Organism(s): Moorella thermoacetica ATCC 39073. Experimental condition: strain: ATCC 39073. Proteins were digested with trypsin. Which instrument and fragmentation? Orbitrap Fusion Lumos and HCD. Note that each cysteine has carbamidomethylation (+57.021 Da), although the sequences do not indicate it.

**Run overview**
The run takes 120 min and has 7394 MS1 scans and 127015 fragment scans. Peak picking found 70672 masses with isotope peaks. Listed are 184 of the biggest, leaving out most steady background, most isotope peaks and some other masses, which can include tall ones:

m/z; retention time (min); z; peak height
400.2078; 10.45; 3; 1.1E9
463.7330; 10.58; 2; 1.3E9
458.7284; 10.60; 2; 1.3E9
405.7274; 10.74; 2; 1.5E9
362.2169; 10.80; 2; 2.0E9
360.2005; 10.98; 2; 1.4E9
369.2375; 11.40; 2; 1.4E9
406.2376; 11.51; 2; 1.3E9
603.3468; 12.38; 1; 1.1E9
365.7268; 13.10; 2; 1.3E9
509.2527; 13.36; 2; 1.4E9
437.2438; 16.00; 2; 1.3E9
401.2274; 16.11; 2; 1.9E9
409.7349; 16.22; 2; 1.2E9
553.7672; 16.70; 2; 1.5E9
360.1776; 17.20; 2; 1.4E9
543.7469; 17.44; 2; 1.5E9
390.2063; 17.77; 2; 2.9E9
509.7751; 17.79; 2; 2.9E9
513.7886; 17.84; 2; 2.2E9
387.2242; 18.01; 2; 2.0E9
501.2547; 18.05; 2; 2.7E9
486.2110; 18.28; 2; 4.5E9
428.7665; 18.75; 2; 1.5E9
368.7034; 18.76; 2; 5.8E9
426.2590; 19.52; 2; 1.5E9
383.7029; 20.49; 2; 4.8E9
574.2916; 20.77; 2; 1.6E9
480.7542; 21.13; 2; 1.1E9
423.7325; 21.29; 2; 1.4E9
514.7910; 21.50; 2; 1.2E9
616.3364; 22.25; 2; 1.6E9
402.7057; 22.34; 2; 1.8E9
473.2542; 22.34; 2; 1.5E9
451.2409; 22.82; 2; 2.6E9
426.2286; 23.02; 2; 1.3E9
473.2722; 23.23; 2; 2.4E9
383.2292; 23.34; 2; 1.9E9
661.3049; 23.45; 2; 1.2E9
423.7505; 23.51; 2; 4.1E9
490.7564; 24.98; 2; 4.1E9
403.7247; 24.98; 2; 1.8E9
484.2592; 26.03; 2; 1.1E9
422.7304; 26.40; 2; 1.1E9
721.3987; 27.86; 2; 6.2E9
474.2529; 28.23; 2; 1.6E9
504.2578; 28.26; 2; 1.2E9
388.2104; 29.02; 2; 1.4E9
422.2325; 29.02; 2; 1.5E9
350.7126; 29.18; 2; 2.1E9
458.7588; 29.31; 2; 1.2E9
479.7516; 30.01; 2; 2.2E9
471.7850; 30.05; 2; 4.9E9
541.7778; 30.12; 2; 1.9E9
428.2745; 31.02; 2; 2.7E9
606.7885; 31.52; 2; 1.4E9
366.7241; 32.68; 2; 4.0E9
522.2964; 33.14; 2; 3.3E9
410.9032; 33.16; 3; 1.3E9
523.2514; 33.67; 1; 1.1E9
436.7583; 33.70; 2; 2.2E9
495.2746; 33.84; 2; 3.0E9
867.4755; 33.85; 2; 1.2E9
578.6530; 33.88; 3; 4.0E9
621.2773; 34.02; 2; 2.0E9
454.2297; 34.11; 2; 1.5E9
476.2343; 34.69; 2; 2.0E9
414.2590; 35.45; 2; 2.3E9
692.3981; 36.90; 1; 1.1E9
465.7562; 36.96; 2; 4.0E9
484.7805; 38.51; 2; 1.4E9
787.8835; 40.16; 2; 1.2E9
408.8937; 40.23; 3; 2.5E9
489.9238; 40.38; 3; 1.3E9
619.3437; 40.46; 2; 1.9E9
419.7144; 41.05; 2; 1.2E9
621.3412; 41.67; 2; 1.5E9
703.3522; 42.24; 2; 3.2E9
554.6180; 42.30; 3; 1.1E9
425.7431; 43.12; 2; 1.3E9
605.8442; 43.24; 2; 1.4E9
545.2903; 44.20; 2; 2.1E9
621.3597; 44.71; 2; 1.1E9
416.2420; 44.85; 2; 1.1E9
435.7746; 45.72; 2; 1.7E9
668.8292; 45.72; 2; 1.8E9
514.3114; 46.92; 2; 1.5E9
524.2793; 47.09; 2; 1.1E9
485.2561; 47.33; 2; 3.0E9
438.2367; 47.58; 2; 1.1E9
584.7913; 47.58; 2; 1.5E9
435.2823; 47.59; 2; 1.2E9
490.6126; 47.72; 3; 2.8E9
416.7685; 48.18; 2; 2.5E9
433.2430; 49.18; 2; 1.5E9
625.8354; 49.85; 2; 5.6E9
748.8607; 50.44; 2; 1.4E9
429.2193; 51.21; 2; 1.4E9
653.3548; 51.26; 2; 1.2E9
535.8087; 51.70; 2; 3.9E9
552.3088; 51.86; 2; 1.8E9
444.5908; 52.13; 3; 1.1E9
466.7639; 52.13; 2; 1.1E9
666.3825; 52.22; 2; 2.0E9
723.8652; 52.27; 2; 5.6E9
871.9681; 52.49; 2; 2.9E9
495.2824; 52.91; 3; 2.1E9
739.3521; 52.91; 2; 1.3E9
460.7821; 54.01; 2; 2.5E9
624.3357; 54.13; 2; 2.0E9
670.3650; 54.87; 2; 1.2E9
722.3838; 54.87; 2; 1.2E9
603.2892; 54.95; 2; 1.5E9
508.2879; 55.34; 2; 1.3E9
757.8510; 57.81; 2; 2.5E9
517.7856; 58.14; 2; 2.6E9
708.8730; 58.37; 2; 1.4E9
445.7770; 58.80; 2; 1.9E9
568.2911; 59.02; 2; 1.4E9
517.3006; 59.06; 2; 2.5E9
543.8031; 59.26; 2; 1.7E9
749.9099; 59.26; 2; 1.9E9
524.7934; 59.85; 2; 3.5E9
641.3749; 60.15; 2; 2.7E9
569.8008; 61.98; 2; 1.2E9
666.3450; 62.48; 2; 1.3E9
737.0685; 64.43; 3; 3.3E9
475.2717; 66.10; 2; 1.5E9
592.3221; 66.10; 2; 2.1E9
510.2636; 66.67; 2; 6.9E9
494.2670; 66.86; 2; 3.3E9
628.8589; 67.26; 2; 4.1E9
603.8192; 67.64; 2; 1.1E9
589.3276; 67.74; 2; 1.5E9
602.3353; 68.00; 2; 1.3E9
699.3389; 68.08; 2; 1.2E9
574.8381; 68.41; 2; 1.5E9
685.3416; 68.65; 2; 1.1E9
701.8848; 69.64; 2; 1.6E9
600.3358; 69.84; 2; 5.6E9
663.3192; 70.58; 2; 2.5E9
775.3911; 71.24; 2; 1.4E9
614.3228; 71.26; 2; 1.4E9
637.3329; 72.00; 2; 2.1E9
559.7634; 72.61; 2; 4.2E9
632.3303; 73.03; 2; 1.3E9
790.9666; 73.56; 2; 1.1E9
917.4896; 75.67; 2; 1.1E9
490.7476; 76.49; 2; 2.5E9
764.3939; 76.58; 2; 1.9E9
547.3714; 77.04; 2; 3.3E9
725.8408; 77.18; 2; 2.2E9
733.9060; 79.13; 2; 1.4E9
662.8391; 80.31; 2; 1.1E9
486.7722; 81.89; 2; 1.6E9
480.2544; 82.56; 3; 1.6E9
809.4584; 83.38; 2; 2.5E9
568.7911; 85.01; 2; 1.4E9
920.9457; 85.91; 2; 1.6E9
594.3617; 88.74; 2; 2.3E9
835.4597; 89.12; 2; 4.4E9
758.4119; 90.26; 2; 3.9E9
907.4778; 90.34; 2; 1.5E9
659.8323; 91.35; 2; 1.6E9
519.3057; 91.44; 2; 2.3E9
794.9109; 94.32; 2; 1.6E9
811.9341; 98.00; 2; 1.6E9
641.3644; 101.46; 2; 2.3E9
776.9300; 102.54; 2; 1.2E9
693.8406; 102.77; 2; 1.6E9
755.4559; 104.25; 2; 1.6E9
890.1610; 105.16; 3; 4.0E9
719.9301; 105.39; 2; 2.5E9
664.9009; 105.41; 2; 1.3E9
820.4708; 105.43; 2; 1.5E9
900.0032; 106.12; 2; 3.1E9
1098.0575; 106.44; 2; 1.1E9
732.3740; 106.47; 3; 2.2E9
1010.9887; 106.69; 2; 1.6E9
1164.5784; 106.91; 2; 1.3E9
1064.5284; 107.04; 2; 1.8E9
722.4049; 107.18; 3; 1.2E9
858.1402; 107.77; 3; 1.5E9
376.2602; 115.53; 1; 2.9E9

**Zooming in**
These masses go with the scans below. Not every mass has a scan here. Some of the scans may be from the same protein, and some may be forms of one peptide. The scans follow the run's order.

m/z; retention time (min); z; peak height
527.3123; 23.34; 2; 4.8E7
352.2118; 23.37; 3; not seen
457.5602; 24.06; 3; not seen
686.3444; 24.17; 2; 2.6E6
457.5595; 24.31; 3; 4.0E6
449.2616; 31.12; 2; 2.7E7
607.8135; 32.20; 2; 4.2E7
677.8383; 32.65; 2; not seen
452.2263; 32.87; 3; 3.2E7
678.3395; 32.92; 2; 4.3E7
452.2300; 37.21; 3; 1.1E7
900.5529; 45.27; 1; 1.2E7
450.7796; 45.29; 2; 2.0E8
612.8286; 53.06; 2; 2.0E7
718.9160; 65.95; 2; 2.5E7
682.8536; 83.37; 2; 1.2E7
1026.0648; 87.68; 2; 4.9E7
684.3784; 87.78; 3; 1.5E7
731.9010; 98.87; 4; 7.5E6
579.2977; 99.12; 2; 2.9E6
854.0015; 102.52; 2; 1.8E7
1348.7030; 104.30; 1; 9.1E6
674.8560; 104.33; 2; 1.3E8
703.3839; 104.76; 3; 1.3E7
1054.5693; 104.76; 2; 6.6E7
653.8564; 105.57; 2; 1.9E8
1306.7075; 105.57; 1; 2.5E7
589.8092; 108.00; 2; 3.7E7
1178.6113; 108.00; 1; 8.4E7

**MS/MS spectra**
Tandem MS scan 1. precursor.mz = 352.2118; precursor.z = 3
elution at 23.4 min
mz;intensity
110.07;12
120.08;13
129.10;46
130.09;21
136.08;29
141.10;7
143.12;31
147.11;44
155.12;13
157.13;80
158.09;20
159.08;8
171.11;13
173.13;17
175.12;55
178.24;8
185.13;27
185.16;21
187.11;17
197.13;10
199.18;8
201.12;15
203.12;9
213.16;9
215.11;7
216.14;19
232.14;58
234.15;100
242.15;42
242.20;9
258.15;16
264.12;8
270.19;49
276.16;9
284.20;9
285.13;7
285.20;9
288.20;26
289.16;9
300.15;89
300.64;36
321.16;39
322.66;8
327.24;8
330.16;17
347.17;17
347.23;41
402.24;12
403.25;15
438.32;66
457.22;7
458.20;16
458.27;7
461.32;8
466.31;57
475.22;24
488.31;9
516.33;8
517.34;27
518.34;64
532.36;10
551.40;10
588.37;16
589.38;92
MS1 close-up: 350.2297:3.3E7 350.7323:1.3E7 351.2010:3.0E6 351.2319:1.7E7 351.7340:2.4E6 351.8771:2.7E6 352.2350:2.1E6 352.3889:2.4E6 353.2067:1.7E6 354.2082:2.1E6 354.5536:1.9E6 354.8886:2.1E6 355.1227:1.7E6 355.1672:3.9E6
Annotation:
y1	175.12
y2	232.14
y3	347.17
y4	475.22
b2	270.19
b4	466.31
y1-17	158.09
y2-17	215.11
y4-18	457.22
y4-17	458.20
a2	242.20
a4	438.32
Peptide candidates:
1. RLPVIQDGR at M+1 (70%)
2. RLPVLQDGR at M+1 (25%)
Protein: Putative signal transduction protein with CBS domains (Moth_1136, Q2RJD9)

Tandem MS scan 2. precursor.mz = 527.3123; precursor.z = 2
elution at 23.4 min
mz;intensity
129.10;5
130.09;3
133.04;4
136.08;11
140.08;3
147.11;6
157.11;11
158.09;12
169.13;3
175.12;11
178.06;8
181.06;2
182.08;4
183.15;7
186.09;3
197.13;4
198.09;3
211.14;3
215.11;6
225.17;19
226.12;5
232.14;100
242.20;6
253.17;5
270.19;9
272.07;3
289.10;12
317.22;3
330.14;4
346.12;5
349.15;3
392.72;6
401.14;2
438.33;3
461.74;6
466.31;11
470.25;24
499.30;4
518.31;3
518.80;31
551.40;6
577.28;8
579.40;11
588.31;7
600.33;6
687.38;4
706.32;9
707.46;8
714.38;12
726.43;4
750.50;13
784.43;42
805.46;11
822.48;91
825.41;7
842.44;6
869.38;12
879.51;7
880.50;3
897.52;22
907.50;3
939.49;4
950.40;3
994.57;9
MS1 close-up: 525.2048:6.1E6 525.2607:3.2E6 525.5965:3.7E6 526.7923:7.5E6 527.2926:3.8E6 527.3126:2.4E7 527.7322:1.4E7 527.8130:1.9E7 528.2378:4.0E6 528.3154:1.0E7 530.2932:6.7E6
Annotation:
y1	175.12
y2	232.14
y5	588.31
y6	687.38
y7	784.43
y7^2+	392.72
y8	897.52
b2	270.19
b4	466.31
b5	579.40
b6	707.46
b7	822.48
b8	879.51
y1-18	157.11
y1-17	158.09
y2-17	215.11
y3-17	330.14
y8-17	880.50
b2-17	253.17
b7-17	805.46
a2	242.20
a5	551.40
p-18^2+	518.31
p-17^2+	518.80
int. PV-28	169.13
int. PV	197.13
Peptide candidates:
1. RLPVIQDGR (50%)
2. RLPVLQDGR (50%)
Protein: Putative signal transduction protein with CBS domains (Moth_1136, Q2RJD9)
Probable second peptide in the scan: LPQNGPEGLK, charge 2, m/z 526.79; its peaks: y1 147.11, b2 211.14, y3 317.22, y6 600.33, y7 714.38, y8 842.44, y9 939.49

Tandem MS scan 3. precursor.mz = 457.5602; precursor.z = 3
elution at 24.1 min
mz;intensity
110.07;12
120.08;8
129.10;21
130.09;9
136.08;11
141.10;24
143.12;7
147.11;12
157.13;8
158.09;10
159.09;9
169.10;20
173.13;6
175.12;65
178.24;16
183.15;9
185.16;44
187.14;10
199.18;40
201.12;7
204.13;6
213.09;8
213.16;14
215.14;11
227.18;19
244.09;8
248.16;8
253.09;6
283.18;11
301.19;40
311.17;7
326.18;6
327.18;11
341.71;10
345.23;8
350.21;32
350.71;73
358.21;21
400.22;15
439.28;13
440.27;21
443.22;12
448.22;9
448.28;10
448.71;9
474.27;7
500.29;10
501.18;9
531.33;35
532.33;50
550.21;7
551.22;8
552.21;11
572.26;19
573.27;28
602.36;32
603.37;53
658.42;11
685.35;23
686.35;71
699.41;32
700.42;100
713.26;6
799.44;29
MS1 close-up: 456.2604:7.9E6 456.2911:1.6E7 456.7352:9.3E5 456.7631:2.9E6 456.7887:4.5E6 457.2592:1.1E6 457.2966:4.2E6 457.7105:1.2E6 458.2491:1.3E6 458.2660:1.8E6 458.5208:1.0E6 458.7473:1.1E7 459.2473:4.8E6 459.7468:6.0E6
Annotation:
y1	147.11
y2	248.16
y4	448.28
y6	658.42
b2	253.09
b4	501.18
b6	713.26
y1-18	129.10
y1-17	130.09
imm. H	110.07
Peptide candidates:
1. DHM[Oxidation]TPDPITVTK (90%)
Protein: Putative signal transduction protein with CBS domains (Moth_1136, Q2RJD9)

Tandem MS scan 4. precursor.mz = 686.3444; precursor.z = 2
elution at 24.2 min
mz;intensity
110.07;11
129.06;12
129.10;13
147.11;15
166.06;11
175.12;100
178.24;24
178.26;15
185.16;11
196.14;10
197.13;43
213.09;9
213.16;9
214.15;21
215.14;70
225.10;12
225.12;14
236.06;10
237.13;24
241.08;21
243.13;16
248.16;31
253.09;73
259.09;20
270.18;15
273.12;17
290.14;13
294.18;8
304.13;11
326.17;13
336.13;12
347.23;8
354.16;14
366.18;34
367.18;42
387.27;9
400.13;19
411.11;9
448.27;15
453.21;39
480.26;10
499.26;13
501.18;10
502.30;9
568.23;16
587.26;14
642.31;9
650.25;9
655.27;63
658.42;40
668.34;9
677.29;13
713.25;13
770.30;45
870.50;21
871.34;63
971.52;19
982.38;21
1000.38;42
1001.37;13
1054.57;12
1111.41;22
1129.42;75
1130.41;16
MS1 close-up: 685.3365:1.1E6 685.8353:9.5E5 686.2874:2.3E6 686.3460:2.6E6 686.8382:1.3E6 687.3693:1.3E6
Annotation:
y1	147.11
y2	248.16
y3	347.23
y4	448.27
y6	658.42
y8	870.50
y9	971.52
b2	253.09
b3	400.13
b4	501.18
b6	713.25
y1-18	129.10
y10-64	1054.57
b3-64	336.13
a2	225.10
imm. H	110.07
Peptide candidates:
1. DHM[Oxidation]TPDPITVTK at M+1 (90%)
Protein: Putative signal transduction protein with CBS domains (Moth_1136, Q2RJD9)

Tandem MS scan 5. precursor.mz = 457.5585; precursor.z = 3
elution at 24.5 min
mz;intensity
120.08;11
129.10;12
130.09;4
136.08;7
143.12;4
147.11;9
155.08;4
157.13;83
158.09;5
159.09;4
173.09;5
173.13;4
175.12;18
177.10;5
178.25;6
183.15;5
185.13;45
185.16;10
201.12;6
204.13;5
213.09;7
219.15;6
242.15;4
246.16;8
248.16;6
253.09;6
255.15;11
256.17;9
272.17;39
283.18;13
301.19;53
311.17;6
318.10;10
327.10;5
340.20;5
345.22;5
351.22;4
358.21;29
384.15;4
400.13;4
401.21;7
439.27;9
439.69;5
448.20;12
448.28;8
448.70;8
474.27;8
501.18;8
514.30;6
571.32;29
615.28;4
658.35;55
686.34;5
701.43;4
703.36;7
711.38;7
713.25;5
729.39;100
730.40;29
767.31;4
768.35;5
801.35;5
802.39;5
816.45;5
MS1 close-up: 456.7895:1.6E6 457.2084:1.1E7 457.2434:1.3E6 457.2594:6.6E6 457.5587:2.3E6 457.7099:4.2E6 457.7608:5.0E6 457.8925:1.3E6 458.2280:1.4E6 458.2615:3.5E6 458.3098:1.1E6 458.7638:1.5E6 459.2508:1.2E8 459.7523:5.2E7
The same precursor as scan 3 and at about the same time. The peaks in common include that scan's b2, b4, b6, y1, y2 and y4.
Annotation:
y1	147.11
y2	248.16
y4	448.28
b2	253.09
b3	400.13
b4	501.18
b6	713.25
y1-18	129.10
y1-17	130.09
Peptide candidates:
1. DHM[Oxidation]TPDPITVTK (90%)
Protein: Putative signal transduction protein with CBS domains (Moth_1136, Q2RJD9)
Probable second peptide in the scan: ALASGIEPR, charge 2, m/z 457.26; its peaks: y1 175.12, b2 185.13, b3 256.17, y2 272.17, y3 401.21, y4 514.30, y5 571.32, y6 658.35, y7 729.39

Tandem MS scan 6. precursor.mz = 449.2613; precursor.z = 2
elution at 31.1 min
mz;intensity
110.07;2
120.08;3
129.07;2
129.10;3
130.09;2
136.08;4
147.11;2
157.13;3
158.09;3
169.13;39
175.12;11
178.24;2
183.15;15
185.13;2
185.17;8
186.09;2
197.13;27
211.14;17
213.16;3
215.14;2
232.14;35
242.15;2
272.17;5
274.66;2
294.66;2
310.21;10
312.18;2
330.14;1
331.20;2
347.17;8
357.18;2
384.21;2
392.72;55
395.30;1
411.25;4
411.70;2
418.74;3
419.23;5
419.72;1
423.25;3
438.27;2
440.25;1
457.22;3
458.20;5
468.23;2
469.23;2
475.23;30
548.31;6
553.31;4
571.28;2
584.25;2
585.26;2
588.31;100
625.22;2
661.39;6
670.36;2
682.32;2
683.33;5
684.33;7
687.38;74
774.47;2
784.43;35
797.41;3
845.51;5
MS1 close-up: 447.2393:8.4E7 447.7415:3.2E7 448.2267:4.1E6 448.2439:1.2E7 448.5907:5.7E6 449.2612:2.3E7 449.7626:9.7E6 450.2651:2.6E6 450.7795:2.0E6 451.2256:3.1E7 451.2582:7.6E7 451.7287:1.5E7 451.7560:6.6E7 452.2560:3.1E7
Annotation:
y1	175.12
y2	232.14
y3	347.17
y4	475.23
y5	588.31
y5^2+	294.66
y6	687.38
y7	784.43
y7^2+	392.72
b2	211.14
b3	310.21
y1-17	158.09
y3-17	330.14
y4-18	457.22
y4-17	458.20
y5-17	571.28
y7-17^2+	384.21
a2	183.15
p-18^2+	440.25
int. PV-28	169.13
int. VI-28	185.17
int. PV	197.13
int. VI	213.16
int. IQ	242.15
int. PVIQ	438.27
Peptide candidates:
1. LPVIQDGR (50%)
2. LPVLQDGR (50%)
Protein: Putative signal transduction protein with CBS domains (Moth_1136, Q2RJD9)
Probable second peptide in the scan: AGQEIAILHVHR, charge 3, m/z 448.59; its peaks: b2 129.07, y2 312.18, y3 411.25, y4 548.31, y5 661.39, y6 774.47, y7 845.51

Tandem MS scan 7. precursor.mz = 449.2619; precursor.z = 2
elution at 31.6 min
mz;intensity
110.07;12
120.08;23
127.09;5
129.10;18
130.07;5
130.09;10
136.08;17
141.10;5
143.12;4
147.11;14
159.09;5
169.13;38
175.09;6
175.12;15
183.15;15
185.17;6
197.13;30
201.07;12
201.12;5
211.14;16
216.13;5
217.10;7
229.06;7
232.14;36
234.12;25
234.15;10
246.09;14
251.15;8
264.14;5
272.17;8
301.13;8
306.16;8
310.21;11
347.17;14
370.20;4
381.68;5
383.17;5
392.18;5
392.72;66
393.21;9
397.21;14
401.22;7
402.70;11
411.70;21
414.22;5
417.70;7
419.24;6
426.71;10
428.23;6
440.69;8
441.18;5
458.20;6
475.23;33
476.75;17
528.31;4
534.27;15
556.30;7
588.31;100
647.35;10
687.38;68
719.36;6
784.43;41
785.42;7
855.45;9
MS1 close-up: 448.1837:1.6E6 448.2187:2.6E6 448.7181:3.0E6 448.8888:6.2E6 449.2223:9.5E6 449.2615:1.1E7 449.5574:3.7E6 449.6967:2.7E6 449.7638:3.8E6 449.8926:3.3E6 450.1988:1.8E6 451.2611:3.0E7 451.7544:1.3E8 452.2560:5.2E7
Annotation:
y1	175.12
y2	232.14
y3	347.17
y4	475.23
y5	588.31
y6	687.38
y7	784.43
y7^2+	392.72
b2	211.14
b3	310.21
y4-17	458.20
a2	183.15
int. PV-28	169.13
int. PV	197.13
Peptide candidates:
1. LPVIQDGR (50%)
2. LPVLQDGR (50%)
Protein: Putative signal transduction protein with CBS domains (Moth_1136, Q2RJD9)
Probable second peptide in the scan: MNFPAHLHYSK, charge 3, m/z 448.89; its peaks: y1 147.11, y2 234.15, b2 246.09, y3 397.21, y4 534.27, y5 647.35, y7 855.45

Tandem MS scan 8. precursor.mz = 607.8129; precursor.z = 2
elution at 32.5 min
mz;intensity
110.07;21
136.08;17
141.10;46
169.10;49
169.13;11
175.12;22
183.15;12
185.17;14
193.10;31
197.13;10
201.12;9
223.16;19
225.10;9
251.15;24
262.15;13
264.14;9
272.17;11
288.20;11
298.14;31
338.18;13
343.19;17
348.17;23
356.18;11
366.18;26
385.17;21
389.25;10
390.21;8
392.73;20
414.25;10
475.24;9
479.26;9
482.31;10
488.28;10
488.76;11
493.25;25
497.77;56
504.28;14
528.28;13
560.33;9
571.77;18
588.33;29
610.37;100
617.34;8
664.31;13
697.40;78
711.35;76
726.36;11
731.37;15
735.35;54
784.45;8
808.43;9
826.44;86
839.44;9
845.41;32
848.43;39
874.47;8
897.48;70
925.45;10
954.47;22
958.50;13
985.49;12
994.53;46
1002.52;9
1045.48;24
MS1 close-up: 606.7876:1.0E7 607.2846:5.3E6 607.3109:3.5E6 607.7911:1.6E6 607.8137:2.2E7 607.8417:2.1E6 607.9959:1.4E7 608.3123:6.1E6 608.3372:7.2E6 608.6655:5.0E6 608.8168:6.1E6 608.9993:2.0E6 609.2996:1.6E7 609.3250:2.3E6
Annotation:
y1	175.12
y2	272.17
y4	414.25
y6	610.37
y7	697.40
y8	826.44
y9	897.48
y10	994.53
y10^2+	497.77
y8-18	808.43
y10-18^2+	488.76
b10-18	925.45
a2	193.10
int. PAE	298.14
int. PAES	385.17
imm. Y	136.08
Peptide candidates:
1. GYPAESPVAAPR (99%)
Protein: Nitroreductase (Moth_1834, Q2RHF5)

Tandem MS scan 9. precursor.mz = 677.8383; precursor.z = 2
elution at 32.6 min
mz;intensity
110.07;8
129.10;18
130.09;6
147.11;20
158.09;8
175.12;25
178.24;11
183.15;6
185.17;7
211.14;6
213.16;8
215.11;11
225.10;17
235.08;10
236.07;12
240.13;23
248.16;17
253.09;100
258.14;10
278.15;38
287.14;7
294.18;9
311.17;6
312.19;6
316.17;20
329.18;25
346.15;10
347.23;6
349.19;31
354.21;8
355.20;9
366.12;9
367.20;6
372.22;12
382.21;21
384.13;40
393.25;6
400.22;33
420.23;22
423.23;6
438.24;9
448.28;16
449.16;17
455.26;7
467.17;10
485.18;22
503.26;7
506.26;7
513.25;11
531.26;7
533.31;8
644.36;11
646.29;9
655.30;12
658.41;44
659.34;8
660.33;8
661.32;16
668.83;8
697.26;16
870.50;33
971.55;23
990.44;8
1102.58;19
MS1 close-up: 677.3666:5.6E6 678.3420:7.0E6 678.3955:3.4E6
Compared with scan 5, the neutral mass is about 15.99 Da lighter. The peaks in common include scan 5's b2, y1, y2 and y4. Shifted by that mass: that scan's b3 to 384.13, b4 to 485.18, b6 to 697.26.
Annotation:
y1	147.11
y2	248.16
y3	347.23
y4	448.28
y6	658.41
y8	870.50
y9	971.55
y10	1102.58
b2	253.09
b3	384.13
b4	485.18
b6	697.26
y1-18	129.10
y1-17	130.09
b2-18	235.08
b3-18	366.12
b4-18	467.17
b9-18	990.44
a2	225.10
p-18^2+	668.83
int. PI-28	183.15
int. PI	211.14
int. PIT-18	294.18
int. PIT	312.19
int. PDPI	423.23
imm. H	110.07
Peptide candidates:
1. DHMTPDPITVTK (99%)
Protein: Putative signal transduction protein with CBS domains (Moth_1136, Q2RJD9)

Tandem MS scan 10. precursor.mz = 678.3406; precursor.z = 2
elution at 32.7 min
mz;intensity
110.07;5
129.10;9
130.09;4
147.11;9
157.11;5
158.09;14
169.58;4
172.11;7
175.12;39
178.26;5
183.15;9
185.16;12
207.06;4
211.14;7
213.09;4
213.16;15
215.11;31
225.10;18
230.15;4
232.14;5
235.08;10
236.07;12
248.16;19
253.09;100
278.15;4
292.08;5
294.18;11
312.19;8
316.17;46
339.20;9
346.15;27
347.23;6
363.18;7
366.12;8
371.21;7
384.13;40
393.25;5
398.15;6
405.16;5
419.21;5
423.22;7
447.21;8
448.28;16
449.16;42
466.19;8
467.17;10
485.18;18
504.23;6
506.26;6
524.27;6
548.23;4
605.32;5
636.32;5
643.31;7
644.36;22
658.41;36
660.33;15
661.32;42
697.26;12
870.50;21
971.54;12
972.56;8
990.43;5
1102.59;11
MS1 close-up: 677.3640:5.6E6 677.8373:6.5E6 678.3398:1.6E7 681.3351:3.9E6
Annotation:
y1	147.11
y2	248.16
y3	347.23
y4	448.28
y6	658.41
y8	870.50
y9	971.54
y10	1102.59
b2	253.09
b3	384.13
b4	485.18
b6	697.26
y1-18	129.10
y1-17	130.09
y2-18	230.15
b2-18	235.08
b3-18	366.12
b4-18	467.17
b9-18	990.43
a2	225.10
int. PI-28	183.15
int. PI	211.14
int. PD	213.09
int. PIT-18	294.18
int. PIT	312.19
int. PDPI	423.22
int. PDPIT	524.27
imm. H	110.07
Peptide candidates:
1. DHMTPDPITVTK at M+1 (99%)
Protein: Putative signal transduction protein with CBS domains (Moth_1136, Q2RJD9)

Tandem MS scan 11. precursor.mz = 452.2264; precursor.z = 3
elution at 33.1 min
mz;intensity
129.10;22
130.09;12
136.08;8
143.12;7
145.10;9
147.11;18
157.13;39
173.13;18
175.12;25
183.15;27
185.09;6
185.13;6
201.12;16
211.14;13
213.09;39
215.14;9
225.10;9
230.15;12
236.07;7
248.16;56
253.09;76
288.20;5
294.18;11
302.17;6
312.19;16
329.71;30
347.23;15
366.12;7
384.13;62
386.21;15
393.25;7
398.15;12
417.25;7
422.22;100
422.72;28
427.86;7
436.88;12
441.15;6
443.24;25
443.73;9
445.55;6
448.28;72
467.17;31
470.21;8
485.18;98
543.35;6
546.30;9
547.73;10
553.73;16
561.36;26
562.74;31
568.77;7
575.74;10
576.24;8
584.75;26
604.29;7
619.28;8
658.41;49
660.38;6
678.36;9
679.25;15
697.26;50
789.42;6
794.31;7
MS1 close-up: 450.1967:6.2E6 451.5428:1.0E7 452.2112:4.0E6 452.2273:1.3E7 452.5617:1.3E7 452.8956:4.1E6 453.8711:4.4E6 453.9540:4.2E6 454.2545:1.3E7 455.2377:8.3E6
The same neutral mass as scan 9, at another charge and at about the same time. The peaks in common include scan 9's b3, b4, b6, y1, y2, y3, y4 and y6.
Annotation:
y1	147.11
y2	248.16
y3	347.23
y4	448.28
y5	561.36
y6	658.41
y6^2+	329.71
b2	253.09
b3	384.13
b4	485.18
b6	697.26
b7	794.31
y1-18	129.10
y1-17	130.09
y2-18	230.15
y5-18	543.35
b3-18	366.12
b4-18	467.17
b6-18	679.25
a2	225.10
int. TV-28	173.13
int. PI-28	183.15
int. PD-28	185.09
int. TV	201.12
int. PI	211.14
int. PD	213.09
int. IT	215.14
int. PIT-18	294.18
int. TVT	302.17
int. PIT	312.19
Peptide candidates:
1. DHMTPDPITVTK (99%)
Protein: Putative signal transduction protein with CBS domains (Moth_1136, Q2RJD9)

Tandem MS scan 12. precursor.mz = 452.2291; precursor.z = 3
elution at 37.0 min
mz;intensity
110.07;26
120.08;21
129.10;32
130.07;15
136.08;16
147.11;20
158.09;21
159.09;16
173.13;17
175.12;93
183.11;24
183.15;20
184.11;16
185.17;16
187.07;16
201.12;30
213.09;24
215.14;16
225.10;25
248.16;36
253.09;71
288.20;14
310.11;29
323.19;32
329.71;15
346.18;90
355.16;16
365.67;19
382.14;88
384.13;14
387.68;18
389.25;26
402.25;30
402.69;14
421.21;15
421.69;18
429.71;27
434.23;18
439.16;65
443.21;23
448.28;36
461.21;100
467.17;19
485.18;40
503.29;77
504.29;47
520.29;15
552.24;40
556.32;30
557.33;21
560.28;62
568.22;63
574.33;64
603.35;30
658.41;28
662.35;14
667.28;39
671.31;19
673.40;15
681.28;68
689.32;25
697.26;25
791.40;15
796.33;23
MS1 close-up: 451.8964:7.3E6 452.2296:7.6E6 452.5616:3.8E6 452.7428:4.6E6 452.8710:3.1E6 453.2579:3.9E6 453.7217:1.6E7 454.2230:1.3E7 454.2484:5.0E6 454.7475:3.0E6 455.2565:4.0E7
Same neutral mass as scan 9, in a different charge state, but 4 min later. Shared peaks include scan 9's b2, b3, b4, b6, y1, y2, y4 and y6.
Annotation:
y1	147.11
y2	248.16
y4	448.28
y6	658.41
y6^2+	329.71
b2	253.09
b3	384.13
b4	485.18
b6	697.26
y1-18	129.10
b4-18	467.17
a2	225.10
imm. H	110.07
Peptide candidates:
1. DHMTPDPITVTK (99%)
Protein: Putative signal transduction protein with CBS domains (Moth_1136, Q2RJD9)
Probable second peptide in the scan: DGHEIEVATNLR, charge 3, m/z 451.90; its peaks: y1 175.12, y2 288.20, b3 310.11, y3 402.25, b4 439.16, y4 503.29, b5 552.24, y5 574.33, y6 673.40, b6 681.28

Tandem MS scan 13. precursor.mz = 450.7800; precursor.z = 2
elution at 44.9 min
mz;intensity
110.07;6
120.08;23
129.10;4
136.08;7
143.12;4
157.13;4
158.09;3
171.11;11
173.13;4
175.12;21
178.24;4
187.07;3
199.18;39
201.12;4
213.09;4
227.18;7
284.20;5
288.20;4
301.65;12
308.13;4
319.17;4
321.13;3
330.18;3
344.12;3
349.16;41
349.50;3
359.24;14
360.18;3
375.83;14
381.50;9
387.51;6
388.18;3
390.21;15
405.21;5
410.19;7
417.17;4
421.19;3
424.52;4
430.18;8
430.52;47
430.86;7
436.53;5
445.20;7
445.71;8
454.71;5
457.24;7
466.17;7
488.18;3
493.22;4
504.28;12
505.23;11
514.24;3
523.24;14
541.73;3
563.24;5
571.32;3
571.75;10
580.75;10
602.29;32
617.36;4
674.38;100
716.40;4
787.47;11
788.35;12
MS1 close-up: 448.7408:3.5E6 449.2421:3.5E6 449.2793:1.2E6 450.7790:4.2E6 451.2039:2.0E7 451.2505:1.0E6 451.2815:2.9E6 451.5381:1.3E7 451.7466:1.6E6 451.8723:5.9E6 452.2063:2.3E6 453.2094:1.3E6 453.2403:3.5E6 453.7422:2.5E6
Annotation:
y1	175.12
y3	405.21
y4	504.28
y5	617.36
y6	674.38
y7	787.47
b2	227.18
b3	284.20
y1-17	158.09
y3-17	388.18
a2	199.18
Peptide candidates:
1. LIGLVTER (99%)
Protein: Putative signal transduction protein with CBS domains (Moth_1136, Q2RJD9)

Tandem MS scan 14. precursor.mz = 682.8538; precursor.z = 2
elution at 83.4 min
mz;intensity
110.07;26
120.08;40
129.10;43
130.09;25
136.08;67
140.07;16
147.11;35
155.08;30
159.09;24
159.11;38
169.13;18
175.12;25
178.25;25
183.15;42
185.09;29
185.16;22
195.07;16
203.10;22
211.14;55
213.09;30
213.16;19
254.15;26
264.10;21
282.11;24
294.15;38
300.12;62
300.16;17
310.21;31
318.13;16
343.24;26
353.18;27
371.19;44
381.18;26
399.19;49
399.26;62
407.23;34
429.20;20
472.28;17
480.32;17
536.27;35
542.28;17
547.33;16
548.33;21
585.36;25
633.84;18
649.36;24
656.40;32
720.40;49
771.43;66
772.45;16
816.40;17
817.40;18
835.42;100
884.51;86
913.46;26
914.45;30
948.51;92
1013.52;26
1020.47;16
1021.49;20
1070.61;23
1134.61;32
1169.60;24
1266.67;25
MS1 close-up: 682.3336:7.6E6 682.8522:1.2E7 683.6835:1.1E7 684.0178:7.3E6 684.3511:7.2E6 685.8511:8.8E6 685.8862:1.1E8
Annotation:
y1	147.11
y2	294.15
y3	407.23
y4	536.27
y5	649.36
y6	720.40
y7	835.42
y8	948.51
y10	1134.61
b3	318.13
y1-18	129.10
y1-17	130.09
y3-64	343.24
y4-64	472.28
y6-64	656.40
y7-64	771.43
y8-64	884.51
y10-64	1070.61
b2-18	213.09
b3-18	300.12
b4-18	399.19
a2	203.10
int. LDA	300.16
int. DALE	429.20
Peptide candidates:
1. ETSVLDALELM[Oxidation]K (99%)
Protein: Putative signal transduction protein with CBS domains (Moth_1136, Q2RJD9)

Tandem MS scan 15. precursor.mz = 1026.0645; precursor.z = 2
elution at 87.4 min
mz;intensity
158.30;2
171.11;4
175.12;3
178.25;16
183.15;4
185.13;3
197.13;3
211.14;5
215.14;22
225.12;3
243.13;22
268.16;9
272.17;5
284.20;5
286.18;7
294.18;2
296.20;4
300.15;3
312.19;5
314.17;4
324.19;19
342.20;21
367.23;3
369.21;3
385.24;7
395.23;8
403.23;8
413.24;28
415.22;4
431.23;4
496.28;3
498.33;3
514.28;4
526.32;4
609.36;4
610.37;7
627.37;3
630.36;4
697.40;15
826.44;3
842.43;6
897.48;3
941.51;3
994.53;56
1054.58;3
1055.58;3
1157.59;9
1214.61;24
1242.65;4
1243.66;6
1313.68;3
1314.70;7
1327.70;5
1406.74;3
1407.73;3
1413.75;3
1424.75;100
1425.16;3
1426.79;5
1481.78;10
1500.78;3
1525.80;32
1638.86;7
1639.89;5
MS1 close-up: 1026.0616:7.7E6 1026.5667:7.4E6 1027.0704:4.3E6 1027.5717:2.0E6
Against scan 8, the neutral mass is about 836.50 Da heavier. The peaks in common include scan 8's y1, y2, y6, y7, y8, y9 and y10.
Annotation:
y1	175.12
y2	272.17
y6	610.37
y7	697.40
y8	826.44
y9	897.48
y10	994.53
y11	1157.59
y12	1214.61
y13	1327.70
y14	1424.75
y15	1525.80
y16	1638.86
b2	243.13
b3	342.20
b4	413.24
b5	526.32
b6	627.37
y14-18	1406.74
y14-17	1407.73
b2-18	225.12
b3-18	324.19
b4-18	395.23
b6-18	609.36
a2	215.14
a4	385.24
a5	498.33
int. VA	171.11
int. PL-28	183.15
int. AI	185.13
int. PV	197.13
int. PL	211.14
int. PLG	268.16
int. IVA	284.20
int. AIT	286.18
int. ITP-18	294.18
int. ITP	312.19
int. TPLG	369.21
int. PLGY	431.23
Peptide candidates:
1. EIVAITPLGYPAESPVAAPR (99%)
Protein: Nitroreductase (Moth_1834, Q2RHF5)
Probable second peptide in the scan: YMQQSVAGMIVPDEIVNR, charge 2, m/z 1025.51; its peaks: y5 630.36, y7 842.43, y8 941.51, y9 1054.58, y11 1242.65

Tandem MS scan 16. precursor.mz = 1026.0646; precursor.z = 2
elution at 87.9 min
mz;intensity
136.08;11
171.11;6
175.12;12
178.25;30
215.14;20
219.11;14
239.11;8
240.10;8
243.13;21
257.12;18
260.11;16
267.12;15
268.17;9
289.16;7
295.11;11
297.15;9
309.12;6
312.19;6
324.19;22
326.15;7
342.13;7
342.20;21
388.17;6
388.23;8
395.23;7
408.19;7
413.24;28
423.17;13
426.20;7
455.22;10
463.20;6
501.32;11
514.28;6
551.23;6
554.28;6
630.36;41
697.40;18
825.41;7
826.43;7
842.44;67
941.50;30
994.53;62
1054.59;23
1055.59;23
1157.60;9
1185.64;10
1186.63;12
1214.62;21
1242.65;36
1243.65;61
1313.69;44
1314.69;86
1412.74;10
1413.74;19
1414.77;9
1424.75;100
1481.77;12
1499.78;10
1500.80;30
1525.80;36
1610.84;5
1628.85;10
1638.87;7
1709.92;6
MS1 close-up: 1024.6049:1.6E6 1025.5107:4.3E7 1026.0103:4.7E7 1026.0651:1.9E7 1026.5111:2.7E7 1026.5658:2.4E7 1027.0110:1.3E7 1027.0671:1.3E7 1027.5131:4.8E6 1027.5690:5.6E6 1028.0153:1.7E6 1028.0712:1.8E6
Same precursor as scan 15. Shared peaks include scan 15's y7, y8, y10, y11, y12, y14, y15 and y16.
Annotation:
y1	175.12
y7	697.40
y8	826.43
y10	994.53
y11	1157.60
y12	1214.62
y14	1424.75
y15	1525.80
y16	1638.87
y17	1709.92
b2	243.13
b3	342.20
b4	413.24
b3-18	324.19
b4-18	395.23
a2	215.14
int. PLG	268.17
int. ITP	312.19
imm. Y	136.08
Peptide candidates:
1. EIVAITPLGYPAESPVAAPR (99%)
Protein: Nitroreductase (Moth_1834, Q2RHF5)
Probable second peptide in the scan: YMQQSVAGMIVPDEIVNR, charge 2, m/z 1025.51; its peaks: y2 289.16, b2 295.11, y3 388.23, b3 423.17, y4 501.32, y5 630.36, y7 842.44, y8 941.50, y9 1054.59, y10 1185.64, y11 1242.65, y12 1313.69, y14 1499.78

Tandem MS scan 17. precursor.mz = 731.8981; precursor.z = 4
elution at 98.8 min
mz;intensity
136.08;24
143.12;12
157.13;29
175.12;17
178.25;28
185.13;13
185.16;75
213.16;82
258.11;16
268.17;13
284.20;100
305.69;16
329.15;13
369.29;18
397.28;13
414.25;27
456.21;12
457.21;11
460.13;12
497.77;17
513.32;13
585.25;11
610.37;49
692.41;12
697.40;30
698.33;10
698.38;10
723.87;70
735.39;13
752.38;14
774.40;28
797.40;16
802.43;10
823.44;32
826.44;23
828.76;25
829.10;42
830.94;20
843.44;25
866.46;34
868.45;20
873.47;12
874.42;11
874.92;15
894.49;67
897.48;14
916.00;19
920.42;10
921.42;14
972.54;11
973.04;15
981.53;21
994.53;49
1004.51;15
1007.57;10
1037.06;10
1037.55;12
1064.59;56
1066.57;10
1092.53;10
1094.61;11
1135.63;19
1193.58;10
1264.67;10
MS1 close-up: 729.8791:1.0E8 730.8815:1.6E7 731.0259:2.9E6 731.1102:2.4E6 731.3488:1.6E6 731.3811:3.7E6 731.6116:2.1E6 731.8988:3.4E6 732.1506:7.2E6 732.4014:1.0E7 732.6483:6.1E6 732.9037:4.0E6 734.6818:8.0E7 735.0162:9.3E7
Annotation: no ion series assigned
Peptide candidates: unknown

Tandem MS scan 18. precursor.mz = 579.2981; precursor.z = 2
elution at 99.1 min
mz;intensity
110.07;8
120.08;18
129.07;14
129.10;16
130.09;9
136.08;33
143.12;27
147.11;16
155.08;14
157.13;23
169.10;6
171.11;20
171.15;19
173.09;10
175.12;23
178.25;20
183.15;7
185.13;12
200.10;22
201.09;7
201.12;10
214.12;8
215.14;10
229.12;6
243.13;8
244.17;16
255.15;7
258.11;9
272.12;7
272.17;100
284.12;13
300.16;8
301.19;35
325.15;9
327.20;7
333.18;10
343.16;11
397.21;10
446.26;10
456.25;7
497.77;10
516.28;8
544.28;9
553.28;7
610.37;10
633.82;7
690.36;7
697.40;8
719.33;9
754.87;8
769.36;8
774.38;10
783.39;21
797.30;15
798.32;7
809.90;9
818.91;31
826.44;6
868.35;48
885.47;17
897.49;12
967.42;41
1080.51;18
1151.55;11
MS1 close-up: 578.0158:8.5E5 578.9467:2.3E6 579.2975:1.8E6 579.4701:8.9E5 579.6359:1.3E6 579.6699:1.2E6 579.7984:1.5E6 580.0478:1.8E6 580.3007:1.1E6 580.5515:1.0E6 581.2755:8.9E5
Relative to scan 8, this peptide measures about 57.03 Da lighter. Recurring here: scan 8's y1, y2, y6, y7, y8, y9 and y10^2+.
Annotation:
y1	175.12
y2	272.17
y6	610.37
y7	697.40
y8	826.44
y9	897.49
y10^2+	497.77
y2-17	255.15
imm. Y	136.08
Peptide candidates:
1. YPAESPVAAPR (90%)
Protein: Nitroreductase (Moth_1834, Q2RHF5)

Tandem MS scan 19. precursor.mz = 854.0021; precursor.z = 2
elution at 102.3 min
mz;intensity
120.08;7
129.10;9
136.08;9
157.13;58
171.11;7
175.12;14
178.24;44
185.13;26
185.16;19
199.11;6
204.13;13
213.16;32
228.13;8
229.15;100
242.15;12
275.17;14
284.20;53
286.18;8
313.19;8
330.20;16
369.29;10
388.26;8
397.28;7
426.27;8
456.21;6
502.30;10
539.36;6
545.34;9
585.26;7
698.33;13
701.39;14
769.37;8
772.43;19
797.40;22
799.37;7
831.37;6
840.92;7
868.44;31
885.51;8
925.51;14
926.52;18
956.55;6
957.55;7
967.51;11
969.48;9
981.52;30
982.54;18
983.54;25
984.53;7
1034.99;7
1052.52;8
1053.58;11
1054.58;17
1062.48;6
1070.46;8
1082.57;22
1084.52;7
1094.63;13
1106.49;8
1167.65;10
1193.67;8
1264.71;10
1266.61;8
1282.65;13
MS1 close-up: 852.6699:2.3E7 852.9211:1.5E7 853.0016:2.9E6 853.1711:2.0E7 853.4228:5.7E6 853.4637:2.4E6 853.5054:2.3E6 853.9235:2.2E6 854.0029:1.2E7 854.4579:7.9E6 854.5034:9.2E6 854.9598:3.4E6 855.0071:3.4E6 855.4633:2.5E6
Annotation:
y2	229.15
y3	330.20
b2	213.16
b3	284.20
b4	397.28
b9	981.52
b11	1193.67
b12	1264.71
a2	185.16
a4	369.29
int. AIT	286.18
int. PDDK	456.21
int. PDDKEI	698.33
Peptide candidates:
1. VLAIPDDKEIVAITPL (99%)
Protein: Nitroreductase (Moth_1834, Q2RHF5)

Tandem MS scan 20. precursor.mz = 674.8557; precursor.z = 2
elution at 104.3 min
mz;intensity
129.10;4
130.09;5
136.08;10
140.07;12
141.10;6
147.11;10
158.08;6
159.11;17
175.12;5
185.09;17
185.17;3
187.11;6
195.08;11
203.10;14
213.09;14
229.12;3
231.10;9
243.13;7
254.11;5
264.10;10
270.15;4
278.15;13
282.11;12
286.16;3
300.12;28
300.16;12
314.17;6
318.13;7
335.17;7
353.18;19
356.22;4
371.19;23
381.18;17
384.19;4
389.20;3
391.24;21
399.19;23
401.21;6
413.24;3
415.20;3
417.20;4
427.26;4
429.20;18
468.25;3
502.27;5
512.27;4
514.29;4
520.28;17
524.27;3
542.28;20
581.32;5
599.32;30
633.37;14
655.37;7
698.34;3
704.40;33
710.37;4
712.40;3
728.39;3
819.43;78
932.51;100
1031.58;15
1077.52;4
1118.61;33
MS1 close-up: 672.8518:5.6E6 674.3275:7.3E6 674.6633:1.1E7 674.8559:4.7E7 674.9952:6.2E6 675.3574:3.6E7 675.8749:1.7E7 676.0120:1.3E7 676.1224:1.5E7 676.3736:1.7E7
Against scan 14, this peptide measures about 16.00 Da lighter. The peaks in common include scan 14's b3 and y1. Shifted by that mass: scan 14's y2 to 278.15, y3 to 391.24, y4 to 520.28, y5 to 633.37, y6 to 704.40.
Annotation:
y1	147.11
y2	278.15
y3	391.24
y4	520.28
y5	633.37
y6	704.40
y7	819.43
y8	932.51
y9	1031.58
y10	1118.61
b2	231.10
b3	318.13
b4	417.20
y1-18	129.10
y1-17	130.09
y4-18	502.27
y7-18^2+	401.21
b2-18	213.09
b3-18	300.12
b4-18	399.19
b5-18	512.27
b7-18	698.34
a2	203.10
a4	389.20
int. SV-28	159.11
int. SV	187.11
int. LD	229.12
int. LE	243.13
int. LDA	300.16
int. ALE	314.17
int. LEL	356.22
int. ALEL	427.26
int. DALE	429.20
Peptide candidates:
1. ETSVLDALELMK (99%)
Protein: Putative signal transduction protein with CBS domains (Moth_1136, Q2RJD9)

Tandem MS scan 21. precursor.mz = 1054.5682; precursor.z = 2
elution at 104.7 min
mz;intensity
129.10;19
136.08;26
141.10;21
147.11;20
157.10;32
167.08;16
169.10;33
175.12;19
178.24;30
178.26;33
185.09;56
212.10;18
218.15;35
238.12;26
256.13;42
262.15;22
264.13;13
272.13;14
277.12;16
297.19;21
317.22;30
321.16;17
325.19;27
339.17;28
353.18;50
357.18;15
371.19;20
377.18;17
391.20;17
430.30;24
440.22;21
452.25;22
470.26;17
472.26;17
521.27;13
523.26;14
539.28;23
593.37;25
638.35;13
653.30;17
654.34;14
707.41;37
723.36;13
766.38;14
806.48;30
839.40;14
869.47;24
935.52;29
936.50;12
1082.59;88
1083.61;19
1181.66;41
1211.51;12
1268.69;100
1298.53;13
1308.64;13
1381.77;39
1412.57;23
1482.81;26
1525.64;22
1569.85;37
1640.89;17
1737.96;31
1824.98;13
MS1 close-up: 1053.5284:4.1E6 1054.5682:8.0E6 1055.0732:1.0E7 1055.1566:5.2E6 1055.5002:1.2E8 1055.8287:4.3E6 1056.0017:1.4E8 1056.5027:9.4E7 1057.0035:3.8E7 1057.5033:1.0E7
Annotation:
y1	147.11
y2	218.15
y3	317.22
y4	430.30
y5	593.37
y6	707.41
y7	806.48
y8	935.52
y9	1082.59
y10	1181.66
y11	1268.69
y12	1381.77
y13	1482.81
y14	1569.85
y15	1640.89
y16	1737.96
y16^2+	869.47
y17	1824.98
b4	371.19
b6	539.28
y1-18	129.10
b2-18	169.10
b4-18	353.18
b6-18	521.27
int. SP-28	157.10
int. SP-18	167.08
int. SP	185.09
int. SPA-18	238.12
int. SPA	256.13
int. SPS	272.13
int. FE	277.12
int. PAST	357.18
int. VNY	377.18
int. NYL	391.20
int. PSPAS	440.22
int. PASTL	470.26
imm. Y	136.08
Peptide candidates:
1. VSPSPASTLSVFEVNYLVAK (99%)
Protein: Putative signal transduction protein with CBS domains (Moth_1136, Q2RJD9)

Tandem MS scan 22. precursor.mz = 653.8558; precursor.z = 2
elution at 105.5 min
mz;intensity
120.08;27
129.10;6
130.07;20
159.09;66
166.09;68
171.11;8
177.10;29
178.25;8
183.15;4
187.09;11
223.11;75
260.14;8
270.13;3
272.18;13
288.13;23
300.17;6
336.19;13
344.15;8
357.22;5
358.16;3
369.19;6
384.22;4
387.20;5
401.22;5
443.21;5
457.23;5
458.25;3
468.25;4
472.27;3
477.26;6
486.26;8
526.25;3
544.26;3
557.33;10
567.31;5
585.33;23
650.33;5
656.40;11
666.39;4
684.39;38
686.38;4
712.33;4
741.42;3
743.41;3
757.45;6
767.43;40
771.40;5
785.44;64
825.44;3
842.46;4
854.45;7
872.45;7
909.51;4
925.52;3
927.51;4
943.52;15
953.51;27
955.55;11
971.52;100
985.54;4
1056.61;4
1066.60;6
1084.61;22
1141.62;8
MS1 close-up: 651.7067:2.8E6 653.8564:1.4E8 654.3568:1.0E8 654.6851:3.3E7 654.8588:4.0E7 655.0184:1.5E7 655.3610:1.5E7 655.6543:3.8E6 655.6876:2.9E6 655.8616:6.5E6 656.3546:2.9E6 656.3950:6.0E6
Annotation:
y1	166.09
y2	223.11
y3	336.19
b3	357.22
b4	486.26
b5	585.33
b6	684.39
b7	785.44
b8	971.52
b9	1084.61
b10	1141.62
b4-18	468.25
b5-18	567.31
b6-18	666.39
b7-18	767.43
b7-18^2+	384.22
b8-18	953.51
b8-18^2+	477.26
b9-18	1066.60
a5	557.33
a6	656.40
a7	757.45
a8	943.52
a9	1056.61
int. IG	171.11
int. TW-28	260.14
int. TW-18	270.13
int. WI-28	272.18
int. TW	288.13
int. WI	300.17
int. DEV	344.15
int. LDE	358.16
int. VTW-18	369.19
int. VTW	387.20
int. TWI	401.22
int. DEVV	443.21
int. LDEV	457.23
imm. F	120.08
imm. W	159.09
Peptide candidates:
1. KLDEVVTWIGF (99%)
Protein: Nitroreductase (Moth_1834, Q2RHF5)

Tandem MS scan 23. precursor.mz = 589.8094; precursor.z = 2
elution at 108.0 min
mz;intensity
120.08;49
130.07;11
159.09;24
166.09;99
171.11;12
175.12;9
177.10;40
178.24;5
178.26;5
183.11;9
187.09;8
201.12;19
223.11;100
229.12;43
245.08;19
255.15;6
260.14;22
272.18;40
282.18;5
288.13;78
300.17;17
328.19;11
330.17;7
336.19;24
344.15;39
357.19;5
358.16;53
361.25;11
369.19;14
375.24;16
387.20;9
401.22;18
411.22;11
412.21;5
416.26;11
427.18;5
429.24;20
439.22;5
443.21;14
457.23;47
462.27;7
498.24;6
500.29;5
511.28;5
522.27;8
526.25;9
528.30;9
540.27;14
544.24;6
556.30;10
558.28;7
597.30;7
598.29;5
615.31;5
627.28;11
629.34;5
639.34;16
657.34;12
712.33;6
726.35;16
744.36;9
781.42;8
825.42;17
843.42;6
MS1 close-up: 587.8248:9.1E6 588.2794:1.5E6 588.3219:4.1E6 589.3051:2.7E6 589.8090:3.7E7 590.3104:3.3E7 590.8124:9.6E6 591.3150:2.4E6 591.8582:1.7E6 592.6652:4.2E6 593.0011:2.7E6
Compared with scan 22, the neutral mass is about 128.09 Da lighter. The peaks in common include that scan's y1, y2 and y3. Moved by the same mass: that scan's b3 to 229.12 (b2 here), b4 to 358.16 (b3 here), b5 to 457.23 (b4 here), b6 to 556.30 (b5 here), b7 to 657.34 (b6 here).
Annotation:
y1	166.09
y2	223.11
y3	336.19
y4	522.27
b2	229.12
b3	358.16
b4	457.23
b5	556.30
b6	657.34
b7	843.42
b4-18	439.22
b6-18	639.34
b7-18	825.42
a2	201.12
a3	330.17
a4	429.24
a5	528.30
int. IG	171.11
int. DE	245.08
int. TW-28	260.14
int. WI-28	272.18
int. TW	288.13
int. WI	300.17
int. EVV	328.19
int. DEV	344.15
int. WIG	357.19
int. VTW-18	369.19
int. VTW	387.20
int. TWI	401.22
int. DEVV	443.21
int. VTWI	500.29
imm. F	120.08
imm. W	159.09
Peptide candidates:
1. LDEVVTWIGF (99%)
Protein: Nitroreductase (Moth_1834, Q2RHF5)

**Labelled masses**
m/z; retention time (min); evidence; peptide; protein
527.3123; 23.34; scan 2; RLPVIQDGR (I or L uncertain); Putative signal transduction protein with CBS domains (Q2RJD9)
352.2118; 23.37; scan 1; RLPVIQDGR at M+1 (I or L uncertain); Putative signal transduction protein with CBS domains (Q2RJD9)
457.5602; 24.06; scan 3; DHM[Oxidation]TPDPITVTK; Putative signal transduction protein with CBS domains (Q2RJD9)
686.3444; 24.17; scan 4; DHM[Oxidation]TPDPITVTK at M+1; Putative signal transduction protein with CBS domains (Q2RJD9)
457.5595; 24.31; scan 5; DHM[Oxidation]TPDPITVTK; Putative signal transduction protein with CBS domains (Q2RJD9)
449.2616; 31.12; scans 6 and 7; LPVIQDGR (I or L uncertain); Putative signal transduction protein with CBS domains (Q2RJD9)
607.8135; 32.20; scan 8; GYPAESPVAAPR; Nitroreductase (Q2RHF5)
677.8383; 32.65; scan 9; DHMTPDPITVTK; Putative signal transduction protein with CBS domains (Q2RJD9)
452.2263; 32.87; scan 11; DHMTPDPITVTK; Putative signal transduction protein with CBS domains (Q2RJD9)
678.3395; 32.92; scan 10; DHMTPDPITVTK at M+1; Putative signal transduction protein with CBS domains (Q2RJD9)
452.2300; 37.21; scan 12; DHMTPDPITVTK; Putative signal transduction protein with CBS domains (Q2RJD9)
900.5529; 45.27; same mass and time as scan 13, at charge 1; LIGLVTER; Putative signal transduction protein with CBS domains (Q2RJD9)
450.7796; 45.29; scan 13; LIGLVTER; Putative signal transduction protein with CBS domains (Q2RJD9)
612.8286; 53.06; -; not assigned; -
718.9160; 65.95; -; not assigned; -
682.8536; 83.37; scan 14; ETSVLDALELM[Oxidation]K; Putative signal transduction protein with CBS domains (Q2RJD9)
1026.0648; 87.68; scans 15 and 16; EIVAITPLGYPAESPVAAPR; Nitroreductase (Q2RHF5)
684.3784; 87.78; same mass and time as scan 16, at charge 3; EIVAITPLGYPAESPVAAPR; Nitroreductase (Q2RHF5)
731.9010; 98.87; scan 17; not assigned; -
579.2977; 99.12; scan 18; YPAESPVAAPR; Nitroreductase (Q2RHF5)
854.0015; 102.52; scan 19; VLAIPDDKEIVAITPL; Nitroreductase (Q2RHF5)
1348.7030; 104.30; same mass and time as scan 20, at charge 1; ETSVLDALELMK; Putative signal transduction protein with CBS domains (Q2RJD9)
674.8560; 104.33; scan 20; ETSVLDALELMK; Putative signal transduction protein with CBS domains (Q2RJD9)
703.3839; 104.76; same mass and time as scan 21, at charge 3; VSPSPASTLSVFEVNYLVAK; Putative signal transduction protein with CBS domains (Q2RJD9)
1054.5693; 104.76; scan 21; VSPSPASTLSVFEVNYLVAK; Putative signal transduction protein with CBS domains (Q2RJD9)
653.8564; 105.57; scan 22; KLDEVVTWIGF; Nitroreductase (Q2RHF5)
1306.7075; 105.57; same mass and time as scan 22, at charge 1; KLDEVVTWIGF; Nitroreductase (Q2RHF5)
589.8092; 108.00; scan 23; LDEVVTWIGF; Nitroreductase (Q2RHF5)
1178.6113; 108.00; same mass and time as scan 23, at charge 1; LDEVVTWIGF; Nitroreductase (Q2RHF5)

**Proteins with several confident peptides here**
- Scans 1, 2, 3, 4, 5, 6, 7, 9, 10, 11, 12, 13, 14, 20 and 21: 6 peptides of Putative signal transduction protein with CBS domains (Moth_1136, Q2RJD9). These scans cover residues 5-28, 34-50 and 55-74 of its 214 residues.
- Scans 8, 15, 16, 18, 19, 22 and 23: 6 peptides of Nitroreductase (Moth_1834, Q2RHF5). These scans cover residues 151-178 and 180-190 of its 190 residues.